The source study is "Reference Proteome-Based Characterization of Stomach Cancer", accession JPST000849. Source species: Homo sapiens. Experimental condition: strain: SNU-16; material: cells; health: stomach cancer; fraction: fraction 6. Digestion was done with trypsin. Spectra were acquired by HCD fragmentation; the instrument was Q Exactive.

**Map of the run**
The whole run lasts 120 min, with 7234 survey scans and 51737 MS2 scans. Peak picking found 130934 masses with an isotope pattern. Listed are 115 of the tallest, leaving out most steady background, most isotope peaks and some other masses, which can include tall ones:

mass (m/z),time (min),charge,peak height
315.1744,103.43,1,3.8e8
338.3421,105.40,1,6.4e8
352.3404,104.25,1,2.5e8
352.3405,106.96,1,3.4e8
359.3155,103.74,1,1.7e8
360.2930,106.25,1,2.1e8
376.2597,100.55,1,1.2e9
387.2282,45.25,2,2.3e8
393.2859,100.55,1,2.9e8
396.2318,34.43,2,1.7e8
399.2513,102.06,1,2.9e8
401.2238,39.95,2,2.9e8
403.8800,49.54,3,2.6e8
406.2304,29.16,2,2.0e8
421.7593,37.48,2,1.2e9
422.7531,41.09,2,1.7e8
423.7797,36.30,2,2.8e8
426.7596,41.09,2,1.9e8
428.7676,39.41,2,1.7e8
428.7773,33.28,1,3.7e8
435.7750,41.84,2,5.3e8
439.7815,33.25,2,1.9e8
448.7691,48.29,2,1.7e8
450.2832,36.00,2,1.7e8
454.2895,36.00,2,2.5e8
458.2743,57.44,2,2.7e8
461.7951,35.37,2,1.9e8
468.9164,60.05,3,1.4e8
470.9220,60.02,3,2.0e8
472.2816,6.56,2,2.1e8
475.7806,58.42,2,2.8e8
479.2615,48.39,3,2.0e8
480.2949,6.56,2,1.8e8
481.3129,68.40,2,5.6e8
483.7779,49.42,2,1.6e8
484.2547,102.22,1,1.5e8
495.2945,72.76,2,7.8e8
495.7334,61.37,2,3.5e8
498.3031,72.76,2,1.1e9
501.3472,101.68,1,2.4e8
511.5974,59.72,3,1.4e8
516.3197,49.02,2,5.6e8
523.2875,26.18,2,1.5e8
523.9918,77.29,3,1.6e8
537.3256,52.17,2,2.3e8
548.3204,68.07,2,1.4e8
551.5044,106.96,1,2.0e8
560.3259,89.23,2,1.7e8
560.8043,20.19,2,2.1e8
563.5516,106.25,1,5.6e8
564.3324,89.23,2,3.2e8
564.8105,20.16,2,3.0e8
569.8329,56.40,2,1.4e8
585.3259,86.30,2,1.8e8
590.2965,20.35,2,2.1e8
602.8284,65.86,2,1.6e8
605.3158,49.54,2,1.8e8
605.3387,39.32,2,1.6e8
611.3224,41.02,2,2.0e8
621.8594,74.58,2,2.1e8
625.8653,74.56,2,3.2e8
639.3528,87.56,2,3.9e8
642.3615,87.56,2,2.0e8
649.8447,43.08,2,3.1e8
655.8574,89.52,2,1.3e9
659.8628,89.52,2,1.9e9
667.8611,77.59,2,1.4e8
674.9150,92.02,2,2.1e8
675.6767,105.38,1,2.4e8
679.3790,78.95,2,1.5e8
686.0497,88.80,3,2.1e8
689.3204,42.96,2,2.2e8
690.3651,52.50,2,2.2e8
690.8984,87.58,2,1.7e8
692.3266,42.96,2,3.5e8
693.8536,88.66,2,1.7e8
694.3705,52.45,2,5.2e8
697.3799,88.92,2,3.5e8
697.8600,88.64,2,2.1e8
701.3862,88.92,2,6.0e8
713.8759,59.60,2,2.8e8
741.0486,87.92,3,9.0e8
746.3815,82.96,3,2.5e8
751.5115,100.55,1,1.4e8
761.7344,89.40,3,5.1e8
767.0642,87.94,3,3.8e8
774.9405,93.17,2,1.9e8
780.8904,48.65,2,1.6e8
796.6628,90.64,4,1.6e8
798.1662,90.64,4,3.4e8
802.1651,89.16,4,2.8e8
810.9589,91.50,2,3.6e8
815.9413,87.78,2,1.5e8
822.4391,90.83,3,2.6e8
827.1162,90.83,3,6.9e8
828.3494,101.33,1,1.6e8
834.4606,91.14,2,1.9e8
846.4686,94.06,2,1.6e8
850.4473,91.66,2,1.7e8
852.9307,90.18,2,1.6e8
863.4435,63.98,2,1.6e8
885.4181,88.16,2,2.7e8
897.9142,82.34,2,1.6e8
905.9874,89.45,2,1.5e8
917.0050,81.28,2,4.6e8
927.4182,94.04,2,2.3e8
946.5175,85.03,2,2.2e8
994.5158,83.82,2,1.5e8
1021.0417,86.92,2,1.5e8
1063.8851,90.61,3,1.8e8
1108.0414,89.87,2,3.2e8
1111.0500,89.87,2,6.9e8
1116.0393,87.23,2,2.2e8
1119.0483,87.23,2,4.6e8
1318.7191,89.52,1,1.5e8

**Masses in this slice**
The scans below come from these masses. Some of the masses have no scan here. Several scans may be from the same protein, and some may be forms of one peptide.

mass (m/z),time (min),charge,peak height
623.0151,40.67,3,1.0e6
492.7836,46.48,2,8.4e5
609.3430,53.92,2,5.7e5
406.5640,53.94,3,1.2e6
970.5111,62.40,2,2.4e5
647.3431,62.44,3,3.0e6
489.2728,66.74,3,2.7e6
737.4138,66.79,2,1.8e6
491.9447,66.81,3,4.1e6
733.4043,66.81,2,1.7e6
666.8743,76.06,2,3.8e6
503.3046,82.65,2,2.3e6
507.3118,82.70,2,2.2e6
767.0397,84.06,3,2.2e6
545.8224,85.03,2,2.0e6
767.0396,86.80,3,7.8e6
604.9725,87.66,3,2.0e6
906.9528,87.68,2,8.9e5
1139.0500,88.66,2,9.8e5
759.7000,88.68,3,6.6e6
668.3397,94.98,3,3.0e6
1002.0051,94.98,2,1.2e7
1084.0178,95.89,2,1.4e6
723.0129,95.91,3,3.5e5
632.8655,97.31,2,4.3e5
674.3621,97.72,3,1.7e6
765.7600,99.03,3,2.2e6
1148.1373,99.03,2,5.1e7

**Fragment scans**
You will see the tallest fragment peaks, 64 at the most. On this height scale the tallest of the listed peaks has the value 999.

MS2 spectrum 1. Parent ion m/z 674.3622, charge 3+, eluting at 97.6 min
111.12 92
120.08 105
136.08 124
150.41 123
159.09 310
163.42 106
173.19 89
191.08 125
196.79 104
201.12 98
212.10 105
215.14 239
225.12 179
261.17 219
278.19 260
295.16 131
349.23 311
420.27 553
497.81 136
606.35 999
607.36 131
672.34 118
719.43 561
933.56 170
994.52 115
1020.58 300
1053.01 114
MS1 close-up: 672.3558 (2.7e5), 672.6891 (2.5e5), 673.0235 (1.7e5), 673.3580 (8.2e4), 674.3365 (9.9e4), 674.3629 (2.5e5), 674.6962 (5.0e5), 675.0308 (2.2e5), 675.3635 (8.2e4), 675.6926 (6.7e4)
Ranking:
1. ELDSGLAESVSTLIWAAPR[Label:13C(6)], probability 0.90
Annotated peaks:
606.35 → y5+
719.43 → y6+
420.27 → y4+
349.23 → y3+
159.09 → Imm-W
1020.58 → y9+
278.19 → y2+
215.14 → a2+
261.17 → y2-NH3+
225.12 → b2-H2O+
933.56 → y8+
295.16 → y5-NH3++

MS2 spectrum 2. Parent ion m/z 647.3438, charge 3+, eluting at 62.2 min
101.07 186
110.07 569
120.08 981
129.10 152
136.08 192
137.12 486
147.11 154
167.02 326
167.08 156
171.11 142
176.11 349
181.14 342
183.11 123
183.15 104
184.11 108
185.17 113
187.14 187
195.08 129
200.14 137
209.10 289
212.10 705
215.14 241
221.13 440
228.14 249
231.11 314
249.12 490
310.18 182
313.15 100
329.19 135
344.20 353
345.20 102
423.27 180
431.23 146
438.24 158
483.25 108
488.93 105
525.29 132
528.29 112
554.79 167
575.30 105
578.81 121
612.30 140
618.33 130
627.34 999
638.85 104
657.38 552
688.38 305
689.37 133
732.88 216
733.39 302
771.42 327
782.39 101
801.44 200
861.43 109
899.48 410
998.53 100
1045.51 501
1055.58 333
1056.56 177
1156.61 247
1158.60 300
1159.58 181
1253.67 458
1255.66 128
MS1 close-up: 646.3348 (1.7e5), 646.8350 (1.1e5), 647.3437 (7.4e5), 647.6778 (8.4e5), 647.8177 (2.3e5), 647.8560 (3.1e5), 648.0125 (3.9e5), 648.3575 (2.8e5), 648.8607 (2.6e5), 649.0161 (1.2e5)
Ranking:
1. FTLNPNPTGVQNPHIER[Label:13C(6)], probability 0.99
Annotated peaks:
627.34 → y11++
120.08 → Imm-F
212.10 → int NP
110.07 → Imm-H
657.38 → y5+
249.12 → b2+
1253.67 → y11+
221.13 → a2+
899.48 → y7+
344.20 → b3-H2O+
181.14 → y1+
1055.58 → y9+
771.42 → y6+
231.11 → b2-H2O+
228.14 → int LN
1156.61 → y10+
215.14 → int TL
732.88 → y13++
187.14 → int TL-CO
101.07 → Imm-Q
310.18 → y2+
423.27 → y3+
200.14 → int LN-CO
329.19 → y5++
618.33 → y11-H2O++
578.81 → y10++
528.29 → y9++
184.11 → int NP-CO
313.15 → int NPT
998.53 → y8+

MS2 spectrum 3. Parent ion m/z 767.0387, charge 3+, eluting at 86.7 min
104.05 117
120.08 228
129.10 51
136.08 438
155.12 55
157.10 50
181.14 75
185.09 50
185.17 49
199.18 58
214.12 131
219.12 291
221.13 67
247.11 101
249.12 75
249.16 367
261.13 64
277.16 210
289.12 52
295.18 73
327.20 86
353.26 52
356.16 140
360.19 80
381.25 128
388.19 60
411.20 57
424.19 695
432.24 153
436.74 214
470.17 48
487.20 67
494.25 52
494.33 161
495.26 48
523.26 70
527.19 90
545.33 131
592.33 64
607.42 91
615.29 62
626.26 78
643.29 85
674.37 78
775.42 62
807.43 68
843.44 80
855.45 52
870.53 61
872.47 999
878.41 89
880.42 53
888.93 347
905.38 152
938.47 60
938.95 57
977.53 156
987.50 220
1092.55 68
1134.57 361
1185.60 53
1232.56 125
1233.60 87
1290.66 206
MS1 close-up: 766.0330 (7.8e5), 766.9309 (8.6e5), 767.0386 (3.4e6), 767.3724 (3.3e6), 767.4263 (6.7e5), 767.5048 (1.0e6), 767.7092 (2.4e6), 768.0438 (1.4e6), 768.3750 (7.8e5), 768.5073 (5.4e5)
Ranking:
1. YIM[Oxidation]VPSGNMGVFDPTEIHNR[Label:13C(6)], probability 0.99
Annotated peaks:
872.47 → y7+
424.19 → b3+
136.08 → Imm-Y
249.16 → a2+
1134.57 → y9+
888.93 → y16++
219.12 → int M[Oxidation]V-CO
120.08 → Imm-F
987.50 → y8+
436.74 → y7++
277.16 → b2+
1290.66 → y11+
432.24 → y3+
356.16 → int PSGN
545.33 → y4+
104.05 → Imm-M
247.11 → int M[Oxidation]V
878.41 → b8+
360.19 → b3-CH4SO+
674.37 → y5+
181.14 → y1+
295.18 → y2+
523.26 → b4+
487.20 → int PSGNM
261.13 → int IM[Oxidation]
775.42 → y6+
938.47 → y17++
880.42 → y16-NH3++
855.45 → y7-NH3+
494.25 → y8++
129.10 → int GV-CO
185.09 → int PS
157.10 → int GV
495.26 → a4+

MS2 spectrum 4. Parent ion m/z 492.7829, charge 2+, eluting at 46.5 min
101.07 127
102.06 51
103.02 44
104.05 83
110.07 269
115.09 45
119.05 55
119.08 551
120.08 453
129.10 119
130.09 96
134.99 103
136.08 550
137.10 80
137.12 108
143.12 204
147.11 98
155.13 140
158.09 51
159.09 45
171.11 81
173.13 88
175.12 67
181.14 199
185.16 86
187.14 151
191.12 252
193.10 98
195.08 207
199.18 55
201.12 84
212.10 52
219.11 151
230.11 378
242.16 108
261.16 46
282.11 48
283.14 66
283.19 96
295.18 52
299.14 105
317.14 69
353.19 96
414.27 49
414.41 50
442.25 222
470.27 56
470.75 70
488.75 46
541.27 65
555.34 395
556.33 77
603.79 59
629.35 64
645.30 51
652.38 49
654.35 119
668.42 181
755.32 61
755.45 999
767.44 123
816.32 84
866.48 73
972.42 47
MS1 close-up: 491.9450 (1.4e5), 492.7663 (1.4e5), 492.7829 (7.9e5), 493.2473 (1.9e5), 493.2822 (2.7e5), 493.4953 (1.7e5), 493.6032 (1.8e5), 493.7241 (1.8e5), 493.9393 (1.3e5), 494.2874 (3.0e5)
Ranking:
1. TQSILFNR[Label:13C(6)], probability 0.99
Annotated peaks:
755.45 → y6+
120.08 → Imm-F
555.34 → y4+
230.11 → b2+
442.25 → y3+
181.14 → y1+
668.42 → y5+
101.07 → Imm-Q
299.14 → b3-H2O+
866.48 → y7-NH3+
317.14 → b3+
295.18 → y2+
212.10 → b2-H2O+

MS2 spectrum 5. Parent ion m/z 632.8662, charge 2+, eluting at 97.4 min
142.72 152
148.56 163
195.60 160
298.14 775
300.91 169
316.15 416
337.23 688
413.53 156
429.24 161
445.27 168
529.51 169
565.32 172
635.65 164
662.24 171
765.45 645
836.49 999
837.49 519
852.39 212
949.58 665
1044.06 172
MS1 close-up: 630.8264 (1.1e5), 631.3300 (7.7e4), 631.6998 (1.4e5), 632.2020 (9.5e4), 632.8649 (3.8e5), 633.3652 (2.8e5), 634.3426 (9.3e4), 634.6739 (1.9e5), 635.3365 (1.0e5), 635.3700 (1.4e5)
Ranking:
1. DSLLASLLDGVR[Label:13C(6)], probability 0.90
Annotated peaks:
836.49 → y8+
298.14 → b3-H2O+
337.23 → y3+
949.58 → y9+
765.45 → y7+
316.15 → b3+
429.24 → b4+

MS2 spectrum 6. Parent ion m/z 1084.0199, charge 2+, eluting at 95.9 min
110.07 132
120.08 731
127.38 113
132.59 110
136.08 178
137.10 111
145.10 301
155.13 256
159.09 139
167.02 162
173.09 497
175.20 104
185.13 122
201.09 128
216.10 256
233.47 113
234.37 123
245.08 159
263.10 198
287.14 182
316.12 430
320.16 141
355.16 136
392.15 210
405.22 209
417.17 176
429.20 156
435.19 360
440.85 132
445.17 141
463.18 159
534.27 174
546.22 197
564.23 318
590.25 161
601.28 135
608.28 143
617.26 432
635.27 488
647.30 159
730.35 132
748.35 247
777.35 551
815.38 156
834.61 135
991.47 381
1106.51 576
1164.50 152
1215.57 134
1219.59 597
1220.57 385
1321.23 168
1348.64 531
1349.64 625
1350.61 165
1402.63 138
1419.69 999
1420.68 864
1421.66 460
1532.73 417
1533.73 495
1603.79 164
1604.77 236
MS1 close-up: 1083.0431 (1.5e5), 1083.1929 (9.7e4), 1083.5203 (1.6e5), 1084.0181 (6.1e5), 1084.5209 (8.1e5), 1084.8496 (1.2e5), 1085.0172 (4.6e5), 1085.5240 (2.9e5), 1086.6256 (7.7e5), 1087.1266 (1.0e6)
Ranking:
1. TAFDEAIAELDTLNEESYK[Label:13C(6)15N(2)], probability 0.99
Annotated peaks:
1419.69 → y12+
120.08 → Imm-F
1349.64 → y11+ M+1
1219.59 → y10+
1106.51 → y9+
777.35 → y6+
1348.64 → y11+
173.09 → b2+
1533.73 → y13+ M+1
635.27 → b6+
617.26 → b6-H2O+
316.12 → int DEA
1532.73 → y13+
991.47 → y8+
435.19 → b4+
564.23 → b5+
145.10 → a2+
155.13 → y1+
748.35 → b7+
392.15 → int FDE
405.22 → y3+
263.10 → int FD
546.22 → b5-H2O+
136.08 → Imm-Y
417.17 → b4-H2O+
534.27 → y4+
1603.79 → y14+
245.08 → int DE
463.18 → int AFDE
320.16 → b3+
1402.63 → y12-NH3+
730.35 → b7-H2O+
201.09 → int EA
185.13 → int AI

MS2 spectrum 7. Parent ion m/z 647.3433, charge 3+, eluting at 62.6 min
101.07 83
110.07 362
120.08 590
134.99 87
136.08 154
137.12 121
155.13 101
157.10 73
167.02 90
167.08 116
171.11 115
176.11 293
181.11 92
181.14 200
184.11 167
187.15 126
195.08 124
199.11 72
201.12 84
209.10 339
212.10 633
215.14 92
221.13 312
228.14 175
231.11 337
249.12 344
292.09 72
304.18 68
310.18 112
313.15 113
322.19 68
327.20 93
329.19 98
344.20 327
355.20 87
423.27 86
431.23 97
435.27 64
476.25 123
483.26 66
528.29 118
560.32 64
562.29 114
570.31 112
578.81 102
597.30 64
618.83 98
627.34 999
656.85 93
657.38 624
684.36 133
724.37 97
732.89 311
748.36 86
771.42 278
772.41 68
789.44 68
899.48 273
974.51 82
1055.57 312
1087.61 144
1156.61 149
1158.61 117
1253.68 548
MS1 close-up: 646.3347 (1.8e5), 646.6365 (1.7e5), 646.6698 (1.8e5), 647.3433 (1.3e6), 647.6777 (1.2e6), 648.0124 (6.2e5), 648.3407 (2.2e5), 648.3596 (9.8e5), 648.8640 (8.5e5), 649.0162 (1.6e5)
Same precursor as scan 2 and at about the same time. Recurring here: scan 2's y7+, y9+, y9++, y10+, y10++, y11+, y11++ and y13++.
Ranking:
1. FTLNPNPTGVQNPHIER[Label:13C(6)], probability 0.99
Annotated peaks:
627.34 → y11++
212.10 → int NP
657.38 → y5+
120.08 → Imm-F
1253.68 → y11+
110.07 → Imm-H
249.12 → b2+
231.11 → b2-H2O+
344.20 → b3-H2O+
221.13 → a2+
1055.57 → y9+
732.89 → y13++
771.42 → y6+
899.48 → y7+
181.14 → y1+
228.14 → int LN
184.11 → int NP-CO
1156.61 → y10+
684.36 → y12++
187.15 → int TL-CO
476.25 → b4+
528.29 → y9++
171.11 → int PT-CO
313.15 → int NPT
570.31 → y10-NH3++
310.18 → y2+
578.81 → y10++
618.83 → y11-NH3++
329.19 → y5++
724.37 → y13-NH3++
215.14 → int TL
355.20 → int PTGV
423.27 → y3+
101.07 → Imm-Q
157.10 → int GV
199.11 → int PT
483.26 → int PTGVQ
597.30 → int PTGVQN
560.32 → y4+

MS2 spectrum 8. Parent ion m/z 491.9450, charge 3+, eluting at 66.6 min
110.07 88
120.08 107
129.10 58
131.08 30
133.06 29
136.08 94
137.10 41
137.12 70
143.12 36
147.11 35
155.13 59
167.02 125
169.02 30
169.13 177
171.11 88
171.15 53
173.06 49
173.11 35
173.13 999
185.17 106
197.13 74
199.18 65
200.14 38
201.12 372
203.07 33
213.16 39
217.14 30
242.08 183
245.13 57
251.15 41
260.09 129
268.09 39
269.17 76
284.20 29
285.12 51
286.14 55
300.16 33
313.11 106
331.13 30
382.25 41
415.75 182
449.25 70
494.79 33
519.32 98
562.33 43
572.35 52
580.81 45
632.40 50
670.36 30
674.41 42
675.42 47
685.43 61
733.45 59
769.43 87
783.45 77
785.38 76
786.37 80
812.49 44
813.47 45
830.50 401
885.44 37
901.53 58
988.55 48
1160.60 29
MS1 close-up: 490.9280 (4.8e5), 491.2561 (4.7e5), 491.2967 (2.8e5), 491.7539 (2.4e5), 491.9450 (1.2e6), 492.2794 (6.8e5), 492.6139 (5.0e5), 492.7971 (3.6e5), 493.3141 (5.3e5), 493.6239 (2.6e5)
Ranking:
1. SLLGDSAPTLHLNK[Label:13C(6)15N(2)], probability 0.99
Annotated peaks:
173.13 → a2+
830.50 → y7+
201.12 → b2+
242.08 → int GDS-H2O
415.75 → y7++
260.09 → int GDS
519.32 → y4+
171.11 → int LG
110.07 → Imm-H
269.17 → y2+
137.12 → y1-H2O+
449.25 → int PTLH
733.45 → y6+
155.13 → y1+
901.53 → y8+
286.14 → int LGD
632.40 → y5+
173.06 → int GD
988.55 → y9+
813.47 → y7-NH3+
580.81 → y11++
812.49 → y7-H2O+
562.33 → int PTLHL
382.25 → y3+
251.15 → int LH
143.12 → int LG-CO
494.79 → y9++
203.07 → int DS
331.13 → int GDSA
1160.60 → y11+
284.20 → int LLG

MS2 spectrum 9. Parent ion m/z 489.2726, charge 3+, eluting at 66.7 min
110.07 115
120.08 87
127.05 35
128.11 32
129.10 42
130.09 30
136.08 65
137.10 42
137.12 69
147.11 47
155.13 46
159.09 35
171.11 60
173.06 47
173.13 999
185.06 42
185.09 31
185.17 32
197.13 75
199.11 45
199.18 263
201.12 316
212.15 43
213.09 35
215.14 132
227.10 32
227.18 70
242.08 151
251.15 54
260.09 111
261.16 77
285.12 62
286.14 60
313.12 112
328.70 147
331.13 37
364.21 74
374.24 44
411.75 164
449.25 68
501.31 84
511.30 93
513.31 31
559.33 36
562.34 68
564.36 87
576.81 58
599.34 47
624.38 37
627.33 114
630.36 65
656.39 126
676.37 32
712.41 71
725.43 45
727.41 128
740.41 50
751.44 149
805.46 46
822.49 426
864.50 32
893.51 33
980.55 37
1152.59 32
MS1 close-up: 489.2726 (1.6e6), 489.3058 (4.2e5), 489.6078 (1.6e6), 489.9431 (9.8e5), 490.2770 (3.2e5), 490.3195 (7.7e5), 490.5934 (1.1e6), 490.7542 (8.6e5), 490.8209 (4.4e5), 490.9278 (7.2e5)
Against scan 8, the neutral mass is about 8.02 Da lighter. Recurring here: that scan's b2+. Moved by the same mass: that scan's y1+ to 147.11, y2+ to 261.16, y3+ to 374.24, y4+ to 511.30, y5+ to 624.38.
Ranking:
1. SLLGDSAPTLHLNK, probability 0.99
Annotated peaks:
173.13 → a2+
822.49 → y7+
201.12 → b2+
199.18 → int LL-CO
411.75 → y7++
242.08 → int GDS-H2O
215.14 → int TL
110.07 → Imm-H
260.09 → int GDS
511.30 → y4+
261.16 → y2+
197.13 → int TL-H2O
227.18 → int LL
449.25 → int PTLH
562.34 → int PTLHL
286.14 → int LGD
171.11 → int LG
576.81 → y11++
251.15 → int LH
173.06 → int GD
147.11 → y1+
805.46 → y7-NH3+
199.11 → int PT
725.43 → y6+
374.24 → y3+
129.10 → y1-H2O+
331.13 → int GDSA
624.38 → y5+
980.55 → y9+
130.09 → y1-NH3+
Looks chimeric with: ERPPFIPEGVVAR [z=3] - y5+ 501.31, b5+ 627.33, y6+ 630.36, y7+ 727.41, b6+ 740.41

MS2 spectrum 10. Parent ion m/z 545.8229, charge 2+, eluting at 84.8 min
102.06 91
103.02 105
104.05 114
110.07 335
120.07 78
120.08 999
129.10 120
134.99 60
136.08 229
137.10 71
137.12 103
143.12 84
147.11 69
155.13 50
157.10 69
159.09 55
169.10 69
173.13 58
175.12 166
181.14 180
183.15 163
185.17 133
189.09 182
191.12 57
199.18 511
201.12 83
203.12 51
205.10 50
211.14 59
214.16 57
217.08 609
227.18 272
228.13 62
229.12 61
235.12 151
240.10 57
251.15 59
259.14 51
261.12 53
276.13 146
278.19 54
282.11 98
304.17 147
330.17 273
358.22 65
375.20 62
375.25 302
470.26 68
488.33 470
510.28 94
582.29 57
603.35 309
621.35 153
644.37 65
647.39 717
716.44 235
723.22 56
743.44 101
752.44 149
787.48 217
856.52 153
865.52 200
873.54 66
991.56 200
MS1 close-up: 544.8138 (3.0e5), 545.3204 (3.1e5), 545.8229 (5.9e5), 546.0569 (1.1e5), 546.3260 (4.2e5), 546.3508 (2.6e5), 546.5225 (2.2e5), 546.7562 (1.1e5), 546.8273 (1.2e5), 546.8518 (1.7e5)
Ranking:
1. VGFALDLPPR[Label:13C(6)], probability 0.99
Annotated peaks:
120.08 → Imm-F
488.33 → y4+
603.35 → y5+
375.25 → y3+
716.44 → y6+
787.48 → y7+
991.56 → y9+
181.14 → y1+
304.17 → b3+
276.13 → int GFA
129.10 → a2+
157.10 → b2+
358.22 → y3-NH3+
375.20 → b4+
278.19 → y2+

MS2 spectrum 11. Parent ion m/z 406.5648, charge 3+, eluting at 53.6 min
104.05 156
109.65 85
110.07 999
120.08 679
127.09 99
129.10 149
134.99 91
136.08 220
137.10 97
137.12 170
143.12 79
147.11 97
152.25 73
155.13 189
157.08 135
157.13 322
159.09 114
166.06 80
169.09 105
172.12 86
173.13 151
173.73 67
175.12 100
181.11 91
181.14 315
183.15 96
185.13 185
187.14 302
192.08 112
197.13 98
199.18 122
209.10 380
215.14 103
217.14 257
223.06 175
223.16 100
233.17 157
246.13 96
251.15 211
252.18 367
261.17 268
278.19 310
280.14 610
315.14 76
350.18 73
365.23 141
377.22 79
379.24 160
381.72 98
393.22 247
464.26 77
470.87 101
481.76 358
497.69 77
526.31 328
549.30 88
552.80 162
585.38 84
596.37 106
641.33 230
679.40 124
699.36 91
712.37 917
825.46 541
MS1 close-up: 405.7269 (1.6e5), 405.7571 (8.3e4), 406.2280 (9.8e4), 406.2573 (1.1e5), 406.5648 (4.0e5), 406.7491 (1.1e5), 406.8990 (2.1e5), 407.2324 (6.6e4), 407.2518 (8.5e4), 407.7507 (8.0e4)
Ranking:
1. IAAHLADFTPR[Label:13C(6)], probability 0.99
Annotated peaks:
110.07 → Imm-H
712.37 → y6+
120.08 → Imm-F
280.14 → int AAH
825.46 → y7+
209.10 → int AH
481.76 → y8++
526.31 → y4+
157.13 → a2+
181.14 → y1+
278.19 → y2+
261.17 → y2-NH3+
393.22 → b4+
641.33 → y5+
251.15 → int HL
185.13 → b2+
552.80 → y10++
379.24 → y3+
365.23 → a4+
223.16 → int HL-CO
181.11 → int AH-CO

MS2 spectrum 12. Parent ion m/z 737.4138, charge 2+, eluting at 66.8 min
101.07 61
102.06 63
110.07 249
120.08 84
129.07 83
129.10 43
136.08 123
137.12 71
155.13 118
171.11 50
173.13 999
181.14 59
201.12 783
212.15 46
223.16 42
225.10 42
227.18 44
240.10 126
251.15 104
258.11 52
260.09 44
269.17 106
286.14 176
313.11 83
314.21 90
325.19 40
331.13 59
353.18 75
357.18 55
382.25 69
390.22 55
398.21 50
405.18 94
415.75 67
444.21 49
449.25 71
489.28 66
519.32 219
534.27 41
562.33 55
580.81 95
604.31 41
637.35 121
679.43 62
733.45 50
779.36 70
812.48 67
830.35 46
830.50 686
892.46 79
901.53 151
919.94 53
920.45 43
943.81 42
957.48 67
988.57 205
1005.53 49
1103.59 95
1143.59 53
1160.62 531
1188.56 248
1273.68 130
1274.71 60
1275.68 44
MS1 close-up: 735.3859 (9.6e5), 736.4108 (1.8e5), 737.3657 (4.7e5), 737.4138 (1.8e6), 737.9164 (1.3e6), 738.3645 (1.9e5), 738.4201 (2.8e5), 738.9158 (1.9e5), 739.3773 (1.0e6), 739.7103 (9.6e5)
The same neutral mass as scan 8, at another charge and at about the same time. The peaks in common include that scan's y4+, y6+, y7+, y7++, y8+, y9+, y11+ and y11++.
Ranking:
1. SLLGDSAPTLHLNK[Label:13C(6)15N(2)], probability 0.99
Annotated peaks:
173.13 → a2+
201.12 → b2+
830.50 → y7+
1160.62 → y11+
110.07 → Imm-H
519.32 → y4+
988.57 → y9+
286.14 → int LGD
901.53 → y8+
637.35 → y12++
155.13 → y1+
269.17 → y2+
251.15 → int LH
1103.59 → y10+
580.81 → y11++
314.21 → b3+
137.12 → y1-H2O+
449.25 → int PTLH
382.25 → y3+
812.48 → y7-H2O+
415.75 → y7++
331.13 → int GDSA
357.18 → int SAPT
1143.59 → y11-NH3+
171.11 → int LG
733.45 → y6+
227.18 → int LL
260.09 → int GDS
223.16 → int LH-CO

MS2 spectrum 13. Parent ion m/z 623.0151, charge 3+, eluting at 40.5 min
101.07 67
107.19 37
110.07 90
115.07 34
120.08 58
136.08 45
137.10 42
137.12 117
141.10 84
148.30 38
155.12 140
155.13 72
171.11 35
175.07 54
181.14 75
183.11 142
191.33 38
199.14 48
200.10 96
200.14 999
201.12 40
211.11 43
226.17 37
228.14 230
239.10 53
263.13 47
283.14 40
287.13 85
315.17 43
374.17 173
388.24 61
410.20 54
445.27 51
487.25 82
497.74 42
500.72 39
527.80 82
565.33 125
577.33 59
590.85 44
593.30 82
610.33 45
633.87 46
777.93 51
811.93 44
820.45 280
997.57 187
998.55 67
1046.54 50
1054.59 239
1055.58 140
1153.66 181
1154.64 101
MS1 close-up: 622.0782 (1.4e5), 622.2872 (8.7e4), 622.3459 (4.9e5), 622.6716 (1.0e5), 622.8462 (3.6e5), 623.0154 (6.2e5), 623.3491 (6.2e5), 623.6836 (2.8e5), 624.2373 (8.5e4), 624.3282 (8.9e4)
Ranking:
1. NISSAQIVGPGPK[Label:13C(6)15N(2)]PEASAK[Label:13C(6)15N(2)], probability 0.99
Annotated peaks:
200.14 → a2+
820.45 → y17++
1054.59 → y11+
228.14 → b2+
997.57 → y10+
1153.66 → y12+
374.17 → int SSAQ
183.11 → int IS-H2O
137.12 → y1-H2O+
200.10 → int AQ
287.13 → int SAQ
527.80 → y11++
593.30 → y6-NH3+
155.13 → y1+
101.07 → Imm-Q
388.24 → int PGPK[Label:13C(6)15N(2)]
577.33 → y12++
175.07 → int SS
777.93 → b16++
633.87 → y13++
610.33 → y6+
811.93 → y17-NH3++
315.17 → b3+
211.11 → b2-NH3+
201.12 → int IS
226.17 → y2+

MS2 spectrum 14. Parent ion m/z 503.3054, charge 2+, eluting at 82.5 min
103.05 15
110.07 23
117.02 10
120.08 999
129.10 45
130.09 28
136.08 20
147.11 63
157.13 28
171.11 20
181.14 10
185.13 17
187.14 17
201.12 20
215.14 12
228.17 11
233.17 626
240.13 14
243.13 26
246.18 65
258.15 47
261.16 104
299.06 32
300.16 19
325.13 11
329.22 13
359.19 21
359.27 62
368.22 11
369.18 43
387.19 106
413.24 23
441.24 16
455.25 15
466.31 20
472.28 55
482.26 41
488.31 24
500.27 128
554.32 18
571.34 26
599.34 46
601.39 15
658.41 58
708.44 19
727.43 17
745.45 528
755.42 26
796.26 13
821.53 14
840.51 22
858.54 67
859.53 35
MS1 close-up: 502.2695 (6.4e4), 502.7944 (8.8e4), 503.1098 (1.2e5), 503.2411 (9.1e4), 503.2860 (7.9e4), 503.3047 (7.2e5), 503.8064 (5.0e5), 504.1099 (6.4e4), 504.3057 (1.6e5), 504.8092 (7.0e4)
Ranking:
1. FLSGLELVK, probability 0.99
Annotated peaks:
120.08 → Imm-F
233.17 → a2+
745.45 → y7+
387.19 → int SGLE
261.16 → b2+
858.54 → y8+
246.18 → y2+
147.11 → y1+
359.27 → y3+
658.41 → y6+
258.15 → int LSG
129.10 → y1-H2O+
130.09 → y1-NH3+
243.13 → int LE
488.31 → y4+
413.24 → int GLEL
840.51 → y8-H2O+
201.12 → int LS
171.11 → int GL
300.16 → int GLE
727.43 → y7-H2O+
601.39 → y5+
240.13 → int LSG-H2O
215.14 → int LE-CO

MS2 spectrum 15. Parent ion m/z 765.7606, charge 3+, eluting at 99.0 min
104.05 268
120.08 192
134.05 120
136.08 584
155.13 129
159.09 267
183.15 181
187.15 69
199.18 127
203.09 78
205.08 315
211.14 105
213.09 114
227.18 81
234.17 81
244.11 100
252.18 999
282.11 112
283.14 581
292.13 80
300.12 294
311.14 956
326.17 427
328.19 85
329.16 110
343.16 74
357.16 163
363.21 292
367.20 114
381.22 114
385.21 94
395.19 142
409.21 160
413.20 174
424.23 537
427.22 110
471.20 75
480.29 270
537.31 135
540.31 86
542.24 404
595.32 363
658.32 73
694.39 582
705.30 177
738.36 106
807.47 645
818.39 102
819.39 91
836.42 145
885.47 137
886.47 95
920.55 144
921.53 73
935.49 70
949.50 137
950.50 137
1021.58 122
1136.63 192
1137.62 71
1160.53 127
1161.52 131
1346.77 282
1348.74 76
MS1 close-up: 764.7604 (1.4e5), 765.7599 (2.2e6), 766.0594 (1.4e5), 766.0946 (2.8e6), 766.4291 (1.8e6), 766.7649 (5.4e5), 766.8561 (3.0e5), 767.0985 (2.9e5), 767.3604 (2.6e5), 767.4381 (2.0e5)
Ranking:
1. YFILPDSLPLDTLLVDVEPK[Label:13C(6)15N(2)], probability 0.99
Annotated peaks:
252.18 → y2+
311.14 → b2+
807.47 → y7+
136.08 → Imm-Y
694.39 → y6+
283.14 → a2+
424.23 → b3+
326.17 → int LPD
595.32 → y5+
300.12 → int PDS
363.21 → y3-H2O+
1346.77 → y12+
480.29 → y4+
1136.63 → y10+
120.08 → Imm-F
183.15 → int LP-CO
413.20 → int LPDS
836.42 → b7+
920.55 → y8+
537.31 → b4+
155.13 → y1+
199.18 → int IL-CO
213.09 → int PD
381.22 → y3+
282.11 → int PDS-H2O
427.22 → int PLDT
211.14 → int LP
540.31 → int PLDTL
328.19 → int LVD
234.17 → y2-H2O+
227.18 → int IL

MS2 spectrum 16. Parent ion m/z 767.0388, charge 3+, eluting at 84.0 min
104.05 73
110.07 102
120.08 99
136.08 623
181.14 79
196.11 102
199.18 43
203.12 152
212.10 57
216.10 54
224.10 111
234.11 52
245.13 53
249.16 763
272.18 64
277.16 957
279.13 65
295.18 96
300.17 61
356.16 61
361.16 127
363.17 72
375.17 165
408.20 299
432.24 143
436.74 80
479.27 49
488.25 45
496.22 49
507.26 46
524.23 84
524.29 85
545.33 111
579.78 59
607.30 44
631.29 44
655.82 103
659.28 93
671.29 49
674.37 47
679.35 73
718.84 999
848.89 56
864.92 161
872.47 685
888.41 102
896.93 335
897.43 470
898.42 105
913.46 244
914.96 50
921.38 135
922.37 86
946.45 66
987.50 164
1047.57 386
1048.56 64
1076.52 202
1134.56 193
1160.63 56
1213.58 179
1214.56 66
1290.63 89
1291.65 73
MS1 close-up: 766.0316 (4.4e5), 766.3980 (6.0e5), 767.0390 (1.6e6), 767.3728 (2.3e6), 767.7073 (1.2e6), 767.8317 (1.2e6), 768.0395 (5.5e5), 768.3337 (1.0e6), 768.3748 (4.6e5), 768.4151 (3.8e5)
Same precursor as scan 3, but 3 min earlier. A modification may sit on another residue here, which would move the fragments between the two sites. Shared peaks include that scan's y2+, y3+, y4+, y5+, y7+, y7++, y8+ and y9+.
Ranking:
1. YIMVPSGNM[Oxidation]GVFDPTEIHNR[Label:13C(6)], probability 0.99
Annotated peaks:
277.16 → b2+
249.16 → a2+
872.47 → y7+
136.08 → Imm-Y
897.43 → y16++ M+1
896.93 → y16++
408.20 → b3+
1134.56 → y9+
987.50 → y8+
864.92 → y16-CH4SO++
432.24 → y3+
545.33 → y4+
110.07 → Imm-H
888.41 → y16-NH3++
120.08 → Imm-F
295.18 → y2+
436.74 → y7++
181.14 → y1+
104.05 → Imm-M
946.45 → y17++
356.16 → int PSGN
245.13 → int IM
674.37 → y5+
507.26 → b4+

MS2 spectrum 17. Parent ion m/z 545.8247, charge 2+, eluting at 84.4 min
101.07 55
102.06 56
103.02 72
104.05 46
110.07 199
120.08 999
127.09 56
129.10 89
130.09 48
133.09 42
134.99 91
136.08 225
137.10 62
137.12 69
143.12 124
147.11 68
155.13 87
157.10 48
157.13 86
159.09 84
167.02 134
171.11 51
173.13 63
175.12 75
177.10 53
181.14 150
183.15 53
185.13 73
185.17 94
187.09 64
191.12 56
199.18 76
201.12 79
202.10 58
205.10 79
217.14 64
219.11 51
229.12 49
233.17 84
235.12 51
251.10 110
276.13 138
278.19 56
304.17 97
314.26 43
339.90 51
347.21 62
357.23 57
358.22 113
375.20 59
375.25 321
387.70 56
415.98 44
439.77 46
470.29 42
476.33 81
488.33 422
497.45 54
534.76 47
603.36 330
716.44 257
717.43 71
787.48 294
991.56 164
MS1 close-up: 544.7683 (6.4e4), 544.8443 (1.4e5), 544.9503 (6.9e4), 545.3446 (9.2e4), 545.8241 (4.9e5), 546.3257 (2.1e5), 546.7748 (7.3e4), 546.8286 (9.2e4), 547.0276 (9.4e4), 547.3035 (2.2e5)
Same precursor as scan 10 and at about the same time. The peaks in common include scan 10's y1+, y2+, y3+, y4+, y5+, y6+, y7+ and y9+.
Ranking:
1. VGFALDLPPR[Label:13C(6)], probability 0.99
Annotated peaks:
120.08 → Imm-F
488.33 → y4+
603.36 → y5+
375.25 → y3+
787.48 → y7+
716.44 → y6+
991.56 → y9+
181.14 → y1+
276.13 → int GFA
358.22 → y3-NH3+
304.17 → b3+
129.10 → a2+
157.13 → int AL-CO
201.12 → int LD-CO
205.10 → int GF
185.13 → int AL
347.21 → a4+
375.20 → b4+
357.23 → y3-H2O+
278.19 → y2+
191.12 → int FA-CO
177.10 → int GF-CO
219.11 → int FA
229.12 → int LD
157.10 → b2+

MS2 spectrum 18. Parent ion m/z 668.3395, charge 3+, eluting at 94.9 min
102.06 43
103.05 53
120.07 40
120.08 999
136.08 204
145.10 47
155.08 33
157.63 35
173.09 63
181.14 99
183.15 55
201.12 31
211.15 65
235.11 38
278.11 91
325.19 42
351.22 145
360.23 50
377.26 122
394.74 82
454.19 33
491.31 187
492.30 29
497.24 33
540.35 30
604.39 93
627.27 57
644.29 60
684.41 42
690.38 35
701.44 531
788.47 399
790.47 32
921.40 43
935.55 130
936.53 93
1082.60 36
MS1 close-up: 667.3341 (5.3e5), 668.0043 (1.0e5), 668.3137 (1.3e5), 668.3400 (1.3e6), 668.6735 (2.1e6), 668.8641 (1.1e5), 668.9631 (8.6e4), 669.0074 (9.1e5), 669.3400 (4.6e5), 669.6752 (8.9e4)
Ranking:
1. ATENDIYNFFSPLNPVR[Label:13C(6)], probability 0.99
Annotated peaks:
120.08 → Imm-F
701.44 → y6+
788.47 → y7+
136.08 → Imm-Y
491.31 → y4+
351.22 → y6++
935.55 → y8+
377.26 → y3+
181.14 → y1+
604.39 → y5+
278.11 → int YN
394.74 → y7++
211.15 → int PL
173.09 → b2+
644.29 → b6+
627.27 → b6-NH3+
183.15 → int PL-CO
360.23 → y3-NH3+
145.10 → a2+
921.40 → b8+
102.06 → Imm-E
325.19 → int PLN
684.41 → y6-NH3+
235.11 → int FS
1082.60 → y9+
155.08 → b2-H2O+

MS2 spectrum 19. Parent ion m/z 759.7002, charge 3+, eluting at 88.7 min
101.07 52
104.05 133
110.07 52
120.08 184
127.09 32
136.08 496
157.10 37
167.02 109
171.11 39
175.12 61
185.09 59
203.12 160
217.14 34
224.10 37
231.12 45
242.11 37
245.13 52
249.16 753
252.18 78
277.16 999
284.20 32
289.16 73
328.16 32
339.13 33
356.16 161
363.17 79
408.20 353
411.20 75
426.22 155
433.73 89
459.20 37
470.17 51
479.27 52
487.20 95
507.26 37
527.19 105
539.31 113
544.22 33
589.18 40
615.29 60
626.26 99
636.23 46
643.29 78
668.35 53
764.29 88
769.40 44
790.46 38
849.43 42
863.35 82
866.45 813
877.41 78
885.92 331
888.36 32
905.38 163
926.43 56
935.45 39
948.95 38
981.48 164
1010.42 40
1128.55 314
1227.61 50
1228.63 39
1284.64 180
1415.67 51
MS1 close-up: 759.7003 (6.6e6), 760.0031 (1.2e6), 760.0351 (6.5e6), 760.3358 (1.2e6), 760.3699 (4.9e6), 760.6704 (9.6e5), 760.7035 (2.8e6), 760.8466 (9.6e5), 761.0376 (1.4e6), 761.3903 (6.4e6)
Relative to scan 16, this peptide measures about 22.02 Da lighter. Shared peaks include scan 16's b2+, b3+ and b4+. Shifted by that mass, divided by the ion's charge: that scan's y16++ to 885.92, y17++ to 935.45.
Ranking:
1. YIMVPSGNMGVFDPTEIHNR, probability 0.99
Annotated peaks:
277.16 → b2+
866.45 → y7+
249.16 → a2+
136.08 → Imm-Y
408.20 → b3+
885.92 → y16++
1128.55 → y9+
120.08 → Imm-F
1284.64 → y11+
981.48 → y8+
356.16 → int PSGN
203.12 → int MV-CO
426.22 → y3+
104.05 → Imm-M
539.31 → y4+
487.20 → int PSGNM
433.73 → y7++
877.41 → y16-NH3++
289.16 → y2+
175.12 → y1+
185.09 → int PS
668.35 → y5+
479.27 → a4+
245.13 → int IM
110.07 → Imm-H
1415.67 → y12+
1227.61 → y10+
231.12 → int MV
769.40 → y6+
849.43 → y7-NH3+
935.45 → y17++
242.11 → int PSG
224.10 → int PSG-H2O
507.26 → b4+
157.10 → int GV
217.14 → int IM-CO
544.22 → int PSGNMG

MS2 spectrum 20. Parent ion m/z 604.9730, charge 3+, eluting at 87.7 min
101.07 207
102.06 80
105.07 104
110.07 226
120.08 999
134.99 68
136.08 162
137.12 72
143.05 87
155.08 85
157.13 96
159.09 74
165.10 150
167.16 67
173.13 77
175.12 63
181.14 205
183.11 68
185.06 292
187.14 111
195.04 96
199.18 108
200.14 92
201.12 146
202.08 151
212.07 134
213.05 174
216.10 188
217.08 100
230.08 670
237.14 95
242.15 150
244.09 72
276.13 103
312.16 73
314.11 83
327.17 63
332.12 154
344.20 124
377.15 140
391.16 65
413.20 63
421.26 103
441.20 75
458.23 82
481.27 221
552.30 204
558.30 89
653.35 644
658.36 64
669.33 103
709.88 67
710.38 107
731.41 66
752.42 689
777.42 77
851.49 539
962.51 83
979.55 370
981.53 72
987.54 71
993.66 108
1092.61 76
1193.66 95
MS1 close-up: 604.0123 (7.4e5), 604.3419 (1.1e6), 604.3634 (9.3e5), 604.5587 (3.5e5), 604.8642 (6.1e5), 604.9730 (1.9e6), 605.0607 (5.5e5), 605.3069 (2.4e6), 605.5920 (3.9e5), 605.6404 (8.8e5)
Ranking:
1. DNFQDTLQVVTAHYR[Label:13C(6)], probability 0.99
Annotated peaks:
120.08 → Imm-F
752.42 → y6+
230.08 → b2+
653.35 → y5+
851.49 → y7+
979.55 → y8+
110.07 → Imm-H
481.27 → y3+
101.07 → Imm-Q
181.14 → y1+
552.30 → y4+
216.10 → int QD-CO
213.05 → b2-NH3+
136.08 → Imm-Y
202.08 → a2+
242.15 → int LQ
201.12 → int VT
377.15 → b3+
212.07 → b2-H2O+
344.20 → y2+
710.38 → y12-NH3++
276.13 → int FQ
217.08 → int DT
1193.66 → y10+
962.51 → y8-NH3+
458.23 → int QDTL
173.13 → int VT-CO
244.09 → int QD
183.11 → int VT-H2O
709.88 → y12-H2O++
391.16 → int FQD
327.17 → y5++

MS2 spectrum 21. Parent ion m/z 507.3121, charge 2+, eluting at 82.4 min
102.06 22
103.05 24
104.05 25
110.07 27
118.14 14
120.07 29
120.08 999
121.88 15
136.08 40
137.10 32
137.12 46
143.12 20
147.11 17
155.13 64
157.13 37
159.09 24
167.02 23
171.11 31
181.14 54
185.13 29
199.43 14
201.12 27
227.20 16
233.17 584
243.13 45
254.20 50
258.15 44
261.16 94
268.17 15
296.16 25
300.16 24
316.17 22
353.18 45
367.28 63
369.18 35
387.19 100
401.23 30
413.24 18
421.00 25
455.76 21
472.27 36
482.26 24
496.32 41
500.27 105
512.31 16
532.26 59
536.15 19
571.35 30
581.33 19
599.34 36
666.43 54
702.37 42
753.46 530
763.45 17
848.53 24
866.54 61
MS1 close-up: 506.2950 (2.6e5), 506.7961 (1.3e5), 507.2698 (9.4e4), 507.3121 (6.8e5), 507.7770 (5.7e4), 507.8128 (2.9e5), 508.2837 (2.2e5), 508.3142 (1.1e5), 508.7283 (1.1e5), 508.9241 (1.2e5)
Relative to scan 14, this peptide measures about 8.01 Da heavier. The peaks in common include scan 14's b2+. Moved by the same mass: scan 14's y1+ to 155.13, y2+ to 254.20, y3+ to 367.28, y4+ to 496.32, y6+ to 666.43.
Ranking:
1. FLSGLELVK[Label:13C(6)15N(2)], probability 0.99
Annotated peaks:
120.08 → Imm-F
233.17 → a2+
753.46 → y7+
387.19 → int SGLE
261.16 → b2+
155.13 → y1+
367.28 → y3+
866.54 → y8+
666.43 → y6+
254.20 → y2+
137.12 → y1-H2O+
243.13 → int LE
258.15 → int LSG
496.32 → y4+
171.11 → int GL
201.12 → int LS
848.53 → y8-H2O+
300.16 → int GLE
102.06 → Imm-E
143.12 → int GL-CO
413.24 → int GLEL

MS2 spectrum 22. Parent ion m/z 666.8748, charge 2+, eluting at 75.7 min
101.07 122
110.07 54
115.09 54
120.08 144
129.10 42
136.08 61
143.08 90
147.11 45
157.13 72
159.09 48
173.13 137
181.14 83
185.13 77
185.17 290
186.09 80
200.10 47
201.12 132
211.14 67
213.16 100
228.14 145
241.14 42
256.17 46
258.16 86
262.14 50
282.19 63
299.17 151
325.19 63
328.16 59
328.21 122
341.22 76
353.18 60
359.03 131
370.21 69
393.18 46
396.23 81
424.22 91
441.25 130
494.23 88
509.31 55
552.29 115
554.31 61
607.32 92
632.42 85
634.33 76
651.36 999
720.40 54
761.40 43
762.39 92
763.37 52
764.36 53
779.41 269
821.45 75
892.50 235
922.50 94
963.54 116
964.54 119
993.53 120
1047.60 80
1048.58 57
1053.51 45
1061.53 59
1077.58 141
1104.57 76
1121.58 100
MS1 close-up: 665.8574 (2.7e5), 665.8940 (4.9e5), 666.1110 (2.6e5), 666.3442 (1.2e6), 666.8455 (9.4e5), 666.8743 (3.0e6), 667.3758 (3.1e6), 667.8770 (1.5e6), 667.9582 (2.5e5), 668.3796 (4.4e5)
Ranking:
1. AALNALQPPEFR[Label:13C(6)], probability 0.99
Annotated peaks:
651.36 → y5+
779.41 → y6+
892.50 → y7+
299.17 → int ALN
228.14 → int LN
120.08 → Imm-F
1077.58 → y9+
441.25 → b5+
101.07 → Imm-Q
328.21 → y2+
964.54 → y8+ M+1
963.54 → y8+
762.39 → y6-NH3+
424.22 → b5-NH3+
143.08 → b2+
181.14 → y1+
186.09 → int NA
185.13 → int AL
634.33 → y5-NH3+
157.13 → int AL-CO
370.21 → b4+
554.31 → y4+
353.18 → b4-NH3+
115.09 → a2+
256.17 → b3+
761.40 → y6-H2O+

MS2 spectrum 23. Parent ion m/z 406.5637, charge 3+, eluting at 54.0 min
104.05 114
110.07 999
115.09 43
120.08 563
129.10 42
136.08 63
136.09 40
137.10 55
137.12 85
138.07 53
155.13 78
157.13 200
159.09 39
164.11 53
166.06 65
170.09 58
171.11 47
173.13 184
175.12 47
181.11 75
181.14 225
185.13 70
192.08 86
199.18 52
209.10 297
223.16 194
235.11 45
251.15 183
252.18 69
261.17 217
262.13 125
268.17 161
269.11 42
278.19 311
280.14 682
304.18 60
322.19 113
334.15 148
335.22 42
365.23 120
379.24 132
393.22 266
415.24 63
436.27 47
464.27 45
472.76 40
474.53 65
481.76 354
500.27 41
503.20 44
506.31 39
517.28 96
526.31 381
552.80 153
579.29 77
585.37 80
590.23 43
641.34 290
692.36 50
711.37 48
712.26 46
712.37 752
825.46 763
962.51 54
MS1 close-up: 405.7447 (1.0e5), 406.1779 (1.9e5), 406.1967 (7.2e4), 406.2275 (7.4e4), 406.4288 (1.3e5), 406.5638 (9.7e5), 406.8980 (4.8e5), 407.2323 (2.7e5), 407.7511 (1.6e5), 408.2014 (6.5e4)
Same precursor as scan 11 and at about the same time. The peaks in common include that scan's y2+, y3+, y4+, y5+, y6+, y7+, y8++ and y10++.
Ranking:
1. IAAHLADFTPR[Label:13C(6)], probability 0.99
Annotated peaks:
110.07 → Imm-H
825.46 → y7+
712.37 → y6+
280.14 → int AAH
120.08 → Imm-F
526.31 → y4+
481.76 → y8++
278.19 → y2+
209.10 → int AH
641.34 → y5+
393.22 → b4+
181.14 → y1+
261.17 → y2-NH3+
157.13 → a2+
223.16 → int HL-CO
251.15 → int HL
552.80 → y10++
379.24 → y3+
365.23 → a4+
322.19 → int AHL
517.28 → y9++
181.11 → int AH-CO
185.13 → b2+
962.51 → y8+
164.11 → y1-NH3+
472.76 → y8-H2O++
506.31 → b5+

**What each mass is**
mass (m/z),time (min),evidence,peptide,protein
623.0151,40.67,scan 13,NISSAQIVGPGPK[Label:13C(6)15N(2)]PEASAK[Label:13C(6)15N(2)],IST1
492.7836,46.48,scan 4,TQSILFNR[Label:13C(6)],DNAJC13
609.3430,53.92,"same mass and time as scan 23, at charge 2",IAAHLADFTPR[Label:13C(6)],DNAJC13
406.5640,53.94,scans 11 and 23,IAAHLADFTPR[Label:13C(6)],DNAJC13
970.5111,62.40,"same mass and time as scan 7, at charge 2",FTLNPNPTGVQNPHIER[Label:13C(6)],MAP2K4
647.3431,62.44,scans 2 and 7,FTLNPNPTGVQNPHIER[Label:13C(6)],MAP2K4
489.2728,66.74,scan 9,SLLGDSAPTLHLNK,AGFG1
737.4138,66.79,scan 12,SLLGDSAPTLHLNK[Label:13C(6)15N(2)],AGFG1
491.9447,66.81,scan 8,SLLGDSAPTLHLNK[Label:13C(6)15N(2)],AGFG1
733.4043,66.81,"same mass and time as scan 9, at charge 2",SLLGDSAPTLHLNK,AGFG1
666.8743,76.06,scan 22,AALNALQPPEFR[Label:13C(6)],VMA21
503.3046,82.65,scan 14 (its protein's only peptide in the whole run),FLSGLELVK,TP53RK (rests on one peptide)
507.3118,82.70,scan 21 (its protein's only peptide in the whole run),FLSGLELVK[Label:13C(6)15N(2)],TP53RK (rests on one peptide)
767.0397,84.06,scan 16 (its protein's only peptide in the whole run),YIMVPSGNM[Oxidation]GVFDPTEIHNR[Label:13C(6)],CNIH4 (rests on one peptide)
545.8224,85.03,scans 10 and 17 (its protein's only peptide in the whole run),VGFALDLPPR[Label:13C(6)],WBP11 (rests on one peptide)
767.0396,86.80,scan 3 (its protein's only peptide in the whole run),YIM[Oxidation]VPSGNMGVFDPTEIHNR[Label:13C(6)],CNIH4 (rests on one peptide)
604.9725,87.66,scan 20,DNFQDTLQVVTAHYR[Label:13C(6)],ECE1
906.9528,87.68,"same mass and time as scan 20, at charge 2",DNFQDTLQVVTAHYR[Label:13C(6)],ECE1
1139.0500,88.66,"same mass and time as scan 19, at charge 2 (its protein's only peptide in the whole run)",YIMVPSGNMGVFDPTEIHNR,CNIH4 (rests on one peptide)
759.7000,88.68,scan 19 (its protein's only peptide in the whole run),YIMVPSGNMGVFDPTEIHNR,CNIH4 (rests on one peptide)
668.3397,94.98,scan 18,ATENDIYNFFSPLNPVR[Label:13C(6)],HNRNPF (or a close relative)
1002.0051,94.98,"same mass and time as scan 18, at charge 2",ATENDIYNFFSPLNPVR[Label:13C(6)],HNRNPF (or a close relative)
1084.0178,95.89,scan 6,TAFDEAIAELDTLNEESYK[Label:13C(6)15N(2)],YWHAB
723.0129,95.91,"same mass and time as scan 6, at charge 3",TAFDEAIAELDTLNEESYK[Label:13C(6)15N(2)],YWHAB
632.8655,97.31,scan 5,DSLLASLLDGVR[Label:13C(6)],DNAJC13
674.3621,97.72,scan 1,ELDSGLAESVSTLIWAAPR[Label:13C(6)],IST1
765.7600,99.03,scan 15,YFILPDSLPLDTLLVDVEPK[Label:13C(6)15N(2)],SNRPD1
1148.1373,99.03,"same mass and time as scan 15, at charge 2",YFILPDSLPLDTLLVDVEPK[Label:13C(6)15N(2)],SNRPD1

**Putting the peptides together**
- Scans 1 and 13: 2 peptides of IST1 homolog (IST1, P53990). These scans cover residues 91-109 and 291-309 of its 364 residues.
- Scans 4, 5, 11 and 23: 3 peptides of DnaJ homolog subfamily C member 13 (DNAJC13, O75165). These scans cover residues 312-323, 1215-1225 and 1375-1382 of its 2243 residues.